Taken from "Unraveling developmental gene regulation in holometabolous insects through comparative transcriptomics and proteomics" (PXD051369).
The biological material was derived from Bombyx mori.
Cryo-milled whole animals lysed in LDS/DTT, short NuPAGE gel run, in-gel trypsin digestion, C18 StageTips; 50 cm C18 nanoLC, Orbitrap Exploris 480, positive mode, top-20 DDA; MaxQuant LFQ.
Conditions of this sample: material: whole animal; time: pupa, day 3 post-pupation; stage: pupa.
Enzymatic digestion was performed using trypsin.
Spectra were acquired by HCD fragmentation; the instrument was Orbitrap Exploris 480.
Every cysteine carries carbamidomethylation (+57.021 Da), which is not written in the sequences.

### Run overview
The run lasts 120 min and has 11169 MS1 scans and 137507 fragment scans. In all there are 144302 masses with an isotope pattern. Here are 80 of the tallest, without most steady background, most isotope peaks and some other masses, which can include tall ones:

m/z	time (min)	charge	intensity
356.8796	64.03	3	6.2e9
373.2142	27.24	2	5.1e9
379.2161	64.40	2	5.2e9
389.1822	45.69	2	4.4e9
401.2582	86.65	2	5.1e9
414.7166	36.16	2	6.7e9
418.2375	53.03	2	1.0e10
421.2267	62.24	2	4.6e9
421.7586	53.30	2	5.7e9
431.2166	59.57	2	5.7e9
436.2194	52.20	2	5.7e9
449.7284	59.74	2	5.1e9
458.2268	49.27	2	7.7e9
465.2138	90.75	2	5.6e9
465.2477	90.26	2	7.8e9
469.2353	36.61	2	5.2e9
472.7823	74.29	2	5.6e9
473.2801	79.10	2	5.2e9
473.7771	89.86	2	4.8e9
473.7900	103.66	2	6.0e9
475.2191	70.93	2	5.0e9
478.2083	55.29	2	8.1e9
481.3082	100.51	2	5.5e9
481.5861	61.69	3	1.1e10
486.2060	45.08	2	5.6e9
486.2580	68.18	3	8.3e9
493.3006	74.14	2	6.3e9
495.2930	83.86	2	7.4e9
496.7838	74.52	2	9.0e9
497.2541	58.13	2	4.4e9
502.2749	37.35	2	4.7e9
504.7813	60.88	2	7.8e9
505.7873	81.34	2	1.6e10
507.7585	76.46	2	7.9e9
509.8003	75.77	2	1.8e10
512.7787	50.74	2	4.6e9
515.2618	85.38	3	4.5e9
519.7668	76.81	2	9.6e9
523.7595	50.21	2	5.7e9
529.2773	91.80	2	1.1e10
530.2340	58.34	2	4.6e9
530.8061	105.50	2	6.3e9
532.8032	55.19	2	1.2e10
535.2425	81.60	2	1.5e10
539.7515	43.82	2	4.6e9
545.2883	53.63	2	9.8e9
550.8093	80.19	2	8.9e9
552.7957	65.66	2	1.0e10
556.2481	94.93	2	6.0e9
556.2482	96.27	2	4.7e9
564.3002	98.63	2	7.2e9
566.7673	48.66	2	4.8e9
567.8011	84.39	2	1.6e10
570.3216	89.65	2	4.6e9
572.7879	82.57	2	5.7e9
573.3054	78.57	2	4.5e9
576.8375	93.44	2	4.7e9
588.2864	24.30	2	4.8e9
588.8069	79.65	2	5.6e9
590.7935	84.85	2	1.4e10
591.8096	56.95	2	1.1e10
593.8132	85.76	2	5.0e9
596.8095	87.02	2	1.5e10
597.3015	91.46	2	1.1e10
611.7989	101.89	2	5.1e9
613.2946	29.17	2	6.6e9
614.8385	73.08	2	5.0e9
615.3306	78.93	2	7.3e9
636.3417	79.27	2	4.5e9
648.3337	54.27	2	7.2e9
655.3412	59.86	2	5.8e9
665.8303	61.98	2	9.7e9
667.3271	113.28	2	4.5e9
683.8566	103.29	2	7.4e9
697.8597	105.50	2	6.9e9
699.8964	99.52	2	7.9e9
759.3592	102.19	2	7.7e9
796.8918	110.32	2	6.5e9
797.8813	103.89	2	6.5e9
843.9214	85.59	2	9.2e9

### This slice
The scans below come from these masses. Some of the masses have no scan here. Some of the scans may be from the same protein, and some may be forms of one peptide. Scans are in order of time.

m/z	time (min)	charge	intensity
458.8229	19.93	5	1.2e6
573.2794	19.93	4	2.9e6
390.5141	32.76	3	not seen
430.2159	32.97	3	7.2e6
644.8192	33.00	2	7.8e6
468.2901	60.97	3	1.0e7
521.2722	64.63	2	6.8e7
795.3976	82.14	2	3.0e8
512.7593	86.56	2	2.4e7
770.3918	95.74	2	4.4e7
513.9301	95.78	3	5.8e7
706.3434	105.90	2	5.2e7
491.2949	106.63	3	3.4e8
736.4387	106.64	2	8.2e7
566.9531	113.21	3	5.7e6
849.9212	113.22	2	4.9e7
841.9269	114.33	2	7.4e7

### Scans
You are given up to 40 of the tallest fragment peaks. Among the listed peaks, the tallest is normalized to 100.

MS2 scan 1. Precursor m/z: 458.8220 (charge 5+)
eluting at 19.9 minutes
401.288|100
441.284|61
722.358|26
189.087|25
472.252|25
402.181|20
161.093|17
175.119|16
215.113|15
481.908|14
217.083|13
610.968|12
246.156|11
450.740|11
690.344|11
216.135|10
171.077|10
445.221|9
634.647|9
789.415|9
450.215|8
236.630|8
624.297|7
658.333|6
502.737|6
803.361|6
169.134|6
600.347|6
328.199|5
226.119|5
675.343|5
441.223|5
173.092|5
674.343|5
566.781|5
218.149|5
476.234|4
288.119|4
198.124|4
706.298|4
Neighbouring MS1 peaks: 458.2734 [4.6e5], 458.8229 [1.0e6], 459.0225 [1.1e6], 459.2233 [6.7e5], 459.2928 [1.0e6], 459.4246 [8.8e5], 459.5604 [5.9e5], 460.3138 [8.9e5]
Ion assignments:
y1: 175.119
y2: 246.156
y4: 472.252
y4++: 236.630
y5: 600.347
y8++: 445.221
y9++: 502.737
y10++: 566.781
y11++: 624.297
y13++: 722.358
y13+++: 481.908
y17+++: 610.968
y18+++: 634.647
b2: 189.087
b2-H2O: 171.077
a2: 161.093
internal SEA: 288.119
Peptide: TSEAAGDSKPVDKDSSDKPEAR (99%)
Protein: Thioredoxin domain-containing protein (A0A8R2C4S1)

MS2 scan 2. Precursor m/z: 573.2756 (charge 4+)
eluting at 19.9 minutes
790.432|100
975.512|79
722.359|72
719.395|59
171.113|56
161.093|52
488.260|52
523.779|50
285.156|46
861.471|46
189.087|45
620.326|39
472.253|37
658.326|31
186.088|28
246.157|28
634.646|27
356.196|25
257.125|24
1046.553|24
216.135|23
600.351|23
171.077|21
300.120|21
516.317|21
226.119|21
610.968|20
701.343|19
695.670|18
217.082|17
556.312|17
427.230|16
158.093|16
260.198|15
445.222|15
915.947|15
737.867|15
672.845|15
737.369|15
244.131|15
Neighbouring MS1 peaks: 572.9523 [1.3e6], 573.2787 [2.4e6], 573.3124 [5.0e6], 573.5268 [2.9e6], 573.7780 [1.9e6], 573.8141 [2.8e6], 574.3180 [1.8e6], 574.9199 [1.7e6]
Same neutral mass as scan 1, at another charge and at about the same time. The peaks in common include scan 1's b2, y2, y4, y5, y8++, y13++, y17+++ and y18+++.
Ion assignments:
y2: 246.157
y4: 472.253
y5: 600.351
y8++: 445.222
y13++: 722.359
y17++: 915.947
y17+++: 610.968
y18+++: 634.646
y19+++: 658.326
y20+++: 701.343
b2: 189.087
y1-NH3: 158.093
b2-H2O: 171.077
b3-H2O: 300.120
a2: 161.093
Peptide: TSEAAGDSKPVDKDSSDKPEAR (90%)
Protein: Thioredoxin domain-containing protein (A0A8R2C4S1)
Apparently also in the isolation window: VANAAVEESKK, charge 2, m/z 573.31; its peaks: b2 171.113, b3 285.156, b4 356.196, b5 427.230, y5 620.326, y6 719.395, y7 790.432, y8 861.471, y9 975.512, y10 1046.553

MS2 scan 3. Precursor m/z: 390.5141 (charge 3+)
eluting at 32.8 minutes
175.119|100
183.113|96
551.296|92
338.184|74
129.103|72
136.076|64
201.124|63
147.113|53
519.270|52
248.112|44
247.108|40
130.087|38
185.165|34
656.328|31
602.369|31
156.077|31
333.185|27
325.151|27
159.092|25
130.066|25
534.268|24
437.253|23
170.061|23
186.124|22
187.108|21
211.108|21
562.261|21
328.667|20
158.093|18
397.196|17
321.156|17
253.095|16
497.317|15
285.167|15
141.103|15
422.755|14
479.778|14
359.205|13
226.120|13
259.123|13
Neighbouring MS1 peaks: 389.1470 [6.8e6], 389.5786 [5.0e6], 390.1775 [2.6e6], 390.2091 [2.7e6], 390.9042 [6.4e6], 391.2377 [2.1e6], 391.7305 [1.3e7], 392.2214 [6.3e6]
Ion assignments:
y1: 175.119
y3: 333.185
y4: 519.270
y5: 656.328
y5++: 328.667
y6++: 397.196
y1-NH3: 158.093
Imm-W: 159.092
Peptide: NFDHHWGTR (90%)
Protein: Peptidase M14 domain-containing protein (A0A8R2AIU4)

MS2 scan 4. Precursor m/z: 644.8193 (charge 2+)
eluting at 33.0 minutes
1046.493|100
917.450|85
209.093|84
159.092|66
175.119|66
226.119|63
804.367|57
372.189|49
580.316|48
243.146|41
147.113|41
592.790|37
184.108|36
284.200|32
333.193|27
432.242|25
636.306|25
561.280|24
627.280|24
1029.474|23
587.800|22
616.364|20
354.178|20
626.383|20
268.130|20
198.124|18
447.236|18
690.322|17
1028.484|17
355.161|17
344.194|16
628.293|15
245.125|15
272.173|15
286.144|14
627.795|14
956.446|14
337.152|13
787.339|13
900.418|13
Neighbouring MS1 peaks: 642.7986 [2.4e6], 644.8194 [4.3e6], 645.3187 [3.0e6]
Ion assignments:
y1: 147.113
y2: 333.193
y3: 447.236
y4: 561.280
y5: 690.322
y6: 804.367
y7: 917.450
y8: 1046.493
y9++: 587.800
b2: 243.146
b3: 372.189
b8: 956.446
y5-NH3++: 337.152
y6-NH3: 787.339
y7-NH3: 900.418
y8-H2O: 1028.484
y8-NH3: 1029.474
b2-NH3: 226.119
b3-H2O: 354.178
b3-NH3: 355.161
a3: 344.194
p-NH3++: 636.306
Imm-W: 159.092
Peptide: NKELNENNWK (99%)
Protein: Thioredoxin domain-containing protein (A0A8R2C4S1)

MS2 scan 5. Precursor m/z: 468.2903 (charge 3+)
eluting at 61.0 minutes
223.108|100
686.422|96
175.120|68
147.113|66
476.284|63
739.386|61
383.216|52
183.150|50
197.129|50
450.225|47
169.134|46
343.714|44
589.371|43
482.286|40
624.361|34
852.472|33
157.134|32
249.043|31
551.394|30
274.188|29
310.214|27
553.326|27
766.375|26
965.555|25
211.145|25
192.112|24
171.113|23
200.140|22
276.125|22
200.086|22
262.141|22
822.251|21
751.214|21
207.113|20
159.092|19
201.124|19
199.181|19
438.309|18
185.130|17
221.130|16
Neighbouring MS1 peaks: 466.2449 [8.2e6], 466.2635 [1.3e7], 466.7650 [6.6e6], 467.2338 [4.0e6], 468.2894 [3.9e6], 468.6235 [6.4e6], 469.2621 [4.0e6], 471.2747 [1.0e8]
Ion assignments:
y1: 175.120
y3: 383.216
y3++: 192.112
y4: 482.286
y5: 553.326
y6: 624.361
y7: 739.386
y8: 852.472
y9: 965.555
b4: 438.309
b5: 551.394
b4-NH3++: 211.145
internal PVI: 310.214
Peptide: KPVILIDAAVHAR (99%)
Protein: Peptidase M14 domain-containing protein (A0A8R2AIU4)

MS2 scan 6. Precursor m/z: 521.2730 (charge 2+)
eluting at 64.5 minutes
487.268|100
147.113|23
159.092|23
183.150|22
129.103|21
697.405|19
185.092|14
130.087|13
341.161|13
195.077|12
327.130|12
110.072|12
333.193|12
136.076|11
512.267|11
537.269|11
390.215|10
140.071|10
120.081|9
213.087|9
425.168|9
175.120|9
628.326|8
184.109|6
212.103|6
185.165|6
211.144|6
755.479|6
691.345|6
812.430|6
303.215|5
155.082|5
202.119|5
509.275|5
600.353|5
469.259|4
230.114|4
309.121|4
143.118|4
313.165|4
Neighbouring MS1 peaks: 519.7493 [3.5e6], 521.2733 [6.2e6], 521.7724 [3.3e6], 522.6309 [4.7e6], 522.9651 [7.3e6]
Ion assignments:
y1: 147.113
y2: 333.193
y3: 390.215
y4: 487.268
y5: 600.353
y6: 697.405
y7: 812.430
b2: 230.114
y1-H2O: 129.103
y1-NH3: 130.087
y4-H2O: 469.259
b2-H2O: 212.103
b2-NH3: 213.087
b3-H2O: 327.130
b4-NH3: 425.168
b5-H2O: 537.269
b7-H2O: 691.345
a2: 202.119
p-H2O++: 512.267
internal PG: 155.082
internal PI-CO: 183.150
internal PI: 211.144
internal PGW: 341.161
Imm-W: 159.092
Peptide: QTDPIPGWK (99%)
Protein: Thioredoxin domain-containing protein (A0A8R2C4S1)

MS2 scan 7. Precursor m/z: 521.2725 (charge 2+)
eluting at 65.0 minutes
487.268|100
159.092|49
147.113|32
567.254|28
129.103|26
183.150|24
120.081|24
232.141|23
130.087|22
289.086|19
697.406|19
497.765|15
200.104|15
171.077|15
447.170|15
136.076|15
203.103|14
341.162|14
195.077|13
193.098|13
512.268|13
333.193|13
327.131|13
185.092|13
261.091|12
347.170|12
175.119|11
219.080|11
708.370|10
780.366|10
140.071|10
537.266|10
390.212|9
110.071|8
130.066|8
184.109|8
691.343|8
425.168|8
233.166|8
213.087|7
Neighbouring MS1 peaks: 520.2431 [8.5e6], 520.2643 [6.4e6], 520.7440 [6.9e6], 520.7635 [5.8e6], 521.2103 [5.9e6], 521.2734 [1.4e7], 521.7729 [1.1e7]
The same precursor as scan 6. The peaks in common include that scan's y1, y2, y3, y4 and y6.
Ion assignments:
y1: 147.113
y2: 333.193
y3: 390.212
y4: 487.268
y6: 697.406
y1-H2O: 129.103
y1-NH3: 130.087
b2-NH3: 213.087
b3-H2O: 327.131
b4-NH3: 425.168
b5-H2O: 537.266
b7-H2O: 691.343
p-H2O++: 512.268
internal PGW: 341.162
Imm-W: 159.092
Peptide: QTDPIPGWK (99%)
Protein: Thioredoxin domain-containing protein (A0A8R2C4S1)

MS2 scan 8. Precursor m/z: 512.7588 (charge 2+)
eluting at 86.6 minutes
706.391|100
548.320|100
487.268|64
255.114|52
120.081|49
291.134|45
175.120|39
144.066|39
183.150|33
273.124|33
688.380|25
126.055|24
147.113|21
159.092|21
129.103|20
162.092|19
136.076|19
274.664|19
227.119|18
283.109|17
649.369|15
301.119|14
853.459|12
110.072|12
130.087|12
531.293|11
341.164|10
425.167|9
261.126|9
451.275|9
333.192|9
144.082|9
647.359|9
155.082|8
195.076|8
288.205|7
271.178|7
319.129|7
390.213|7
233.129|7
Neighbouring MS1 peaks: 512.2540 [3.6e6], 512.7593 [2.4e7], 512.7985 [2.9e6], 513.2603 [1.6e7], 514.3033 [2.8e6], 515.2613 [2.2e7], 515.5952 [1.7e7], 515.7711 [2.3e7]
Relative to scan 7, the neutral mass is about 17.03 Da lighter. The peaks in common include that scan's y1, y2, y3 and y4.
Ion assignments:
y1: 147.113
y2: 333.192
y3: 390.213
y4: 487.268
b4: 425.167
y1-H2O: 129.103
y1-NH3: 130.087
b2-H2O: 195.076
Imm-W: 159.092
Peptide: [Gln->pyro-Glu]-QTDPIPGWK (99%)
Protein: Thioredoxin domain-containing protein (A0A8R2C4S1)

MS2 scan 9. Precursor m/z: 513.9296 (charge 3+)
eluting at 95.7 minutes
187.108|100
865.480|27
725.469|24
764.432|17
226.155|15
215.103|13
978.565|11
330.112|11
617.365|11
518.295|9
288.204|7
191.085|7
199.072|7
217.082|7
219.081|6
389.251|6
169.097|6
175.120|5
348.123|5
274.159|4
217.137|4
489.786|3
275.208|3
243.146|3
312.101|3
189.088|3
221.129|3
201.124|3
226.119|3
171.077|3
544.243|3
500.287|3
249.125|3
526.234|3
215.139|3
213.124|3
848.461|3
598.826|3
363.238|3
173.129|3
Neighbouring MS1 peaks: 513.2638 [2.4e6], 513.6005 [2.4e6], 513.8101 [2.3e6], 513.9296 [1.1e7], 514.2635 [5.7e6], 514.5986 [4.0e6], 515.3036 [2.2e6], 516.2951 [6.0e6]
Ion assignments:
y2: 275.208
y3: 389.251
y4: 518.295
y5: 617.365
y6: 764.432
y7: 865.480
y8: 978.565
y8++: 489.786
y10++: 598.826
b2: 215.103
y4-H2O: 500.287
y7-NH3: 848.461
a2: 187.108
internal ES-CO: 189.088
internal SM-CO: 191.085
internal ES-H2O: 199.072
internal LT: 215.139
internal ES: 217.082
internal SM: 219.081
internal TF-CO: 221.129
internal NK: 243.146
internal TF: 249.125
internal ESM-H2O: 330.112
internal ESM: 348.123
Peptide: DVESMLTFVENKK (99%)
Protein: Thioredoxin domain-containing protein (A0A8R2C4S1)

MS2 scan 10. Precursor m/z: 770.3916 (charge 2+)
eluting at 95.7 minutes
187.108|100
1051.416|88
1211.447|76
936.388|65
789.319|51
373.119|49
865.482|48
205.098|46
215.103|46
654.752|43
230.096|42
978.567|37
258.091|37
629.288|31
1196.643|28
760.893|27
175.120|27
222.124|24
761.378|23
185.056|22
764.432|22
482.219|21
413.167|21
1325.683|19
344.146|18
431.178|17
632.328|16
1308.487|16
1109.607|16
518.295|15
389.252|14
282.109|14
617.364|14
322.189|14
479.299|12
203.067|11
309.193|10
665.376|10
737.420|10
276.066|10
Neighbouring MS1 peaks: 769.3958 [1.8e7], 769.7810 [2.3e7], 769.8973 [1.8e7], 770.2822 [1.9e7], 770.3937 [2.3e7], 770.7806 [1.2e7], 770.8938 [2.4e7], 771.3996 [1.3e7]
The same neutral mass as scan 9, in a different charge state and at about the same time. Recurring here: scan 9's b2, y3, y4, y5, y6, y7 and y8.
Ion assignments:
y3: 389.252
y4: 518.295
y5: 617.364
y6: 764.432
y7: 865.482
y8: 978.567
y9: 1109.607
y10: 1196.643
y11: 1325.683
b2: 215.103
b3: 344.146
b4: 431.178
b4-H2O: 413.167
a2: 187.108
Peptide: DVESMLTFVENKK (99%)
Protein: Thioredoxin domain-containing protein (A0A8R2C4S1)

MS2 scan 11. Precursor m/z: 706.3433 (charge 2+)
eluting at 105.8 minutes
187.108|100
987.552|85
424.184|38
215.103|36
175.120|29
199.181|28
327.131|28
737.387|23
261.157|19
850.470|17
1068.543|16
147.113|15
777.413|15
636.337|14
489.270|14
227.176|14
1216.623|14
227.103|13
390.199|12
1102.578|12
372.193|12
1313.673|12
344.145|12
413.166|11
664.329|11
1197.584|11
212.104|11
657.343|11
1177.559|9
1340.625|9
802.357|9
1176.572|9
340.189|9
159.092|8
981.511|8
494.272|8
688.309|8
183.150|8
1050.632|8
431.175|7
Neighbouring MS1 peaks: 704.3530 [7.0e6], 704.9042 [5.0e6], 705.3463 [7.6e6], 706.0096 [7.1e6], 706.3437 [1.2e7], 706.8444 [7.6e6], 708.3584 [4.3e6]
Against scan 9, the neutral mass is about 128.09 Da lighter. Shared peaks include that scan's b2. Shifted by that mass: that scan's y2 to 147.113 (y1 here), y3 to 261.157 (y2 here), y4 to 390.199 (y3 here), y5 to 489.270 (y4 here), y6 to 636.337 (y5 here).
Ion assignments:
y1: 147.113
y2: 261.157
y3: 390.199
y4: 489.270
y5: 636.337
y6: 737.387
y7: 850.470
y8: 981.511
y9: 1068.543
y10: 1197.584
b2: 215.103
b3: 344.145
b4: 431.175
b4-H2O: 413.166
a2: 187.108
Peptide: DVESMLTFVENK (99%)
Protein: Thioredoxin domain-containing protein (A0A8R2C4S1)

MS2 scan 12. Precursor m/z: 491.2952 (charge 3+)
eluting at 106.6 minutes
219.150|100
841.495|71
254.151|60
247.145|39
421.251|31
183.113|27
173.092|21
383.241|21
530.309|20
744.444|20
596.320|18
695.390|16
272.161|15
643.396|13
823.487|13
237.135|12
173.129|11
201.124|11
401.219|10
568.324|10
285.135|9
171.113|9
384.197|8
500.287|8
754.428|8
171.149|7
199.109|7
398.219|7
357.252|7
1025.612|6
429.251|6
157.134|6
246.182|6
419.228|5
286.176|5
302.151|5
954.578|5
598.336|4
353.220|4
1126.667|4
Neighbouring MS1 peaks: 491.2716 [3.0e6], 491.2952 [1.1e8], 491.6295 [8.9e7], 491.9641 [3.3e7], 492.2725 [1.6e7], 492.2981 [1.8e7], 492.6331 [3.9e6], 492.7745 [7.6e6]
Ion assignments:
y2: 246.182
y3: 383.241
y4: 530.309
y5: 643.396
y6: 744.444
y7: 841.495
y7++: 421.251
y8: 954.578
y9: 1025.612
y10: 1126.667
b2: 247.145
y7-H2O: 823.487
b4-H2O: 429.251
b5-H2O: 500.287
a2: 219.150
internal PT-CO: 171.113
internal TA: 173.092
internal VT-CO: 173.129
internal VT-H2O: 183.113
internal PT: 199.109
internal VT: 201.124
internal HV: 237.135
internal VTA-H2O: 254.151
internal VTA: 272.161
internal FH: 285.135
internal TAL: 286.176
internal IFH: 398.219
internal PTIFH: 596.320
internal PTIFHV: 695.390
Peptide: FVVTALPTIFHVK (99%)
Protein: Thioredoxin domain-containing protein (A0A8R2C4S1)

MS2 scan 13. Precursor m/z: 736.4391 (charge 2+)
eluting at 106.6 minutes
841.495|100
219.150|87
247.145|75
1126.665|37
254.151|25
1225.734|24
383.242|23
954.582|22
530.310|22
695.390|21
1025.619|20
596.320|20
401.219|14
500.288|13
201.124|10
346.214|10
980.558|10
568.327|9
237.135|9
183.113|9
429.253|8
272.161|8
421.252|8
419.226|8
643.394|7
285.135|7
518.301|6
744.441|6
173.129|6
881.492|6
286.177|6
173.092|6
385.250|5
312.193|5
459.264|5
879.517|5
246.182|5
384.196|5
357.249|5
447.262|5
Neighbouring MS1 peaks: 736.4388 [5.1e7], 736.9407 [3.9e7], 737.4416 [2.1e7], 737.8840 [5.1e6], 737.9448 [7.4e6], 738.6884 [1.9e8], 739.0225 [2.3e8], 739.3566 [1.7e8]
The same neutral mass as scan 12, in a different charge state and at about the same time. The peaks in common include that scan's y4, y5, y6, y7, y7++, y8, y9 and y10.
Ion assignments:
y2: 246.182
y3: 383.242
y4: 530.310
y5: 643.394
y6: 744.441
y7: 841.495
y7++: 421.252
y8: 954.582
y9: 1025.619
y10: 1126.665
y11: 1225.734
b2: 247.145
b3: 346.214
b4: 447.262
b5: 518.301
b4-H2O: 429.253
b5-H2O: 500.288
a2: 219.150
internal TA: 173.092
internal VT-CO: 173.129
internal VT-H2O: 183.113
internal VT: 201.124
internal HV: 237.135
internal VTA-H2O: 254.151
internal VTA: 272.161
internal FH: 285.135
internal TAL: 286.177
internal LPT: 312.193
internal PTIF: 459.264
internal PTIFH: 596.320
internal PTIFHV: 695.390
Peptide: FVVTALPTIFHVK (99%)
Protein: Thioredoxin domain-containing protein (A0A8R2C4S1)

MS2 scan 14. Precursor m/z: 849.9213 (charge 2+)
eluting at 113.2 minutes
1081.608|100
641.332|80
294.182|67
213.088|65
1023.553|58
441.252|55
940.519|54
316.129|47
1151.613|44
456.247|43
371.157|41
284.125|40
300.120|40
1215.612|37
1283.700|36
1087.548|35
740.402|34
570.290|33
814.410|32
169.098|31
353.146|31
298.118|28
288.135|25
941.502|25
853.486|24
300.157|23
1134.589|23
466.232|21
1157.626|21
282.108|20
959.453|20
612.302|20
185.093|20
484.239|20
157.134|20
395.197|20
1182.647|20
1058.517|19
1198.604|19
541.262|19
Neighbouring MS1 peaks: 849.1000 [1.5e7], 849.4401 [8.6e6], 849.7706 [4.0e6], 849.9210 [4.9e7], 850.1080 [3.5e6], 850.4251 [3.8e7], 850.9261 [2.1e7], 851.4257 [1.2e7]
Ion assignments:
y2: 294.182
y3: 441.252
y4: 570.290
y5: 641.332
y6: 740.402
y7: 853.486
y8: 940.519
y9: 1087.548
y10: 1215.612
y14++: 814.410
b2: 169.098
b3: 284.125
b4: 371.157
b5: 484.239
b6: 612.302
b9: 959.453
b10: 1058.517
y9-CH4SO: 1023.553
y10-CH4SO: 1151.613
b4-H2O: 353.146
b5-H2O: 466.232
a5: 456.247
internal PD-CO: 185.093
internal PD: 213.088
internal PDS-H2O: 282.108
internal PDS: 300.120
internal VAE: 300.157
internal PDSLQ: 541.262
Peptide: APDSLQM[Oxidation]SLVAEFFK (99%)
Protein: Thioredoxin domain-containing protein (A0A8R2C4S1)

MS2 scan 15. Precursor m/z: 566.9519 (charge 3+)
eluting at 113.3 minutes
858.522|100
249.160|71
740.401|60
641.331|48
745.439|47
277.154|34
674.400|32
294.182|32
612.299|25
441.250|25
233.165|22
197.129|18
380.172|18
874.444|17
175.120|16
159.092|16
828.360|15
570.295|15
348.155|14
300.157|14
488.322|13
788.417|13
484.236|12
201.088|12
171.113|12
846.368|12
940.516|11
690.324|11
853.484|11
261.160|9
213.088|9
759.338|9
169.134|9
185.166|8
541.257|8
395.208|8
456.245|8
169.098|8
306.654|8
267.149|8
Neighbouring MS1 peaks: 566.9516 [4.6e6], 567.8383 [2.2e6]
The same neutral mass as scan 14, at another charge and at about the same time. Recurring here: that scan's b6, y2, y3, y4, y5, y6, y7 and y8.
Ion assignments:
y2: 294.182
y3: 441.250
y4: 570.295
y5: 641.331
y6: 740.401
y7: 853.484
y8: 940.516
b2: 169.098
b5: 484.236
b6: 612.299
b7: 759.338
b8: 846.368
y2-NH3: 277.154
b8-H2O: 828.360
a5: 456.245
internal VAE: 300.157
internal AEF: 348.155
Peptide: APDSLQM[Oxidation]SLVAEFFK (99%)
Protein: Thioredoxin domain-containing protein (A0A8R2C4S1)

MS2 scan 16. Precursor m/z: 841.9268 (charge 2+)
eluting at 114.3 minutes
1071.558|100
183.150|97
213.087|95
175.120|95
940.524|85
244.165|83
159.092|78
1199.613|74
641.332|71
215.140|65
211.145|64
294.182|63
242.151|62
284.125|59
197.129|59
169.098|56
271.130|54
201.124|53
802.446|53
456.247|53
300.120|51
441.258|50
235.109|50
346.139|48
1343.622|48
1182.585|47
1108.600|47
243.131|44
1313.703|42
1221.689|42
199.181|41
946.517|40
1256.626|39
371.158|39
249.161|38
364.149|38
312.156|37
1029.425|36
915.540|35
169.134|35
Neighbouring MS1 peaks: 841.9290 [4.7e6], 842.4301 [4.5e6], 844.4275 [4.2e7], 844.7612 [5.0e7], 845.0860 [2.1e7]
Relative to scan 14, this peptide measures about 15.99 Da lighter. Recurring here: that scan's b2, b3, b4, y2, y5 and y8. Moved by the same mass: scan 14's y9 to 1071.558, y10 to 1199.613.
Ion assignments:
y2: 294.182
y5: 641.332
y8: 940.524
y9: 1071.558
y10: 1199.613
b2: 169.098
b3: 284.125
b4: 371.158
y10-NH3: 1182.585
internal PDS: 300.120
Peptide: APDSLQMSLVAEFFK (99%)
Protein: Thioredoxin domain-containing protein (A0A8R2C4S1)

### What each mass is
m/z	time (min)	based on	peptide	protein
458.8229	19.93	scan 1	TSEAAGDSKPVDKDSSDKPEAR	Thioredoxin domain-containing protein (A0A8R2C4S1)
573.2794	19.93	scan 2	TSEAAGDSKPVDKDSSDKPEAR	Thioredoxin domain-containing protein (A0A8R2C4S1)
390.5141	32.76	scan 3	NFDHHWGTR	Peptidase M14 domain-containing protein (A0A8R2AIU4)
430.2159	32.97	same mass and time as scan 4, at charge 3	NKELNENNWK	Thioredoxin domain-containing protein (A0A8R2C4S1)
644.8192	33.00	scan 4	NKELNENNWK	Thioredoxin domain-containing protein (A0A8R2C4S1)
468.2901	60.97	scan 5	KPVILIDAAVHAR	Peptidase M14 domain-containing protein (A0A8R2AIU4)
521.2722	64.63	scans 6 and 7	QTDPIPGWK	Thioredoxin domain-containing protein (A0A8R2C4S1)
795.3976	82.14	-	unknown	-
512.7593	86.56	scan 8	[Gln->pyro-Glu]-QTDPIPGWK	Thioredoxin domain-containing protein (A0A8R2C4S1)
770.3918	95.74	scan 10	DVESMLTFVENKK	Thioredoxin domain-containing protein (A0A8R2C4S1)
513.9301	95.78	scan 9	DVESMLTFVENKK	Thioredoxin domain-containing protein (A0A8R2C4S1)
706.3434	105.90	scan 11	DVESMLTFVENK	Thioredoxin domain-containing protein (A0A8R2C4S1)
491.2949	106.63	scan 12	FVVTALPTIFHVK	Thioredoxin domain-containing protein (A0A8R2C4S1)
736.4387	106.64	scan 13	FVVTALPTIFHVK	Thioredoxin domain-containing protein (A0A8R2C4S1)
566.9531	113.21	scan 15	APDSLQM[Oxidation]SLVAEFFK	Thioredoxin domain-containing protein (A0A8R2C4S1)
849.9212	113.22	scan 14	APDSLQM[Oxidation]SLVAEFFK	Thioredoxin domain-containing protein (A0A8R2C4S1)
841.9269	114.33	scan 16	APDSLQMSLVAEFFK	Thioredoxin domain-containing protein (A0A8R2C4S1)

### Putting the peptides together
- Scans 1, 2, 4, 6, 7, 8, 9, 10, 11, 12, 13, 14, 15 and 16: 7 peptides of Thioredoxin domain-containing protein (A0A8R2C4S1). These scans cover residues 32-41, 98-110, 122-134, 137-160 and 277-298 of its 306 residues.
- Scans 3 and 5: 2 peptides of Peptidase M14 domain-containing protein (A0A8R2AIU4). These scans cover residues 172-184 and 257-265 of its 422 residues.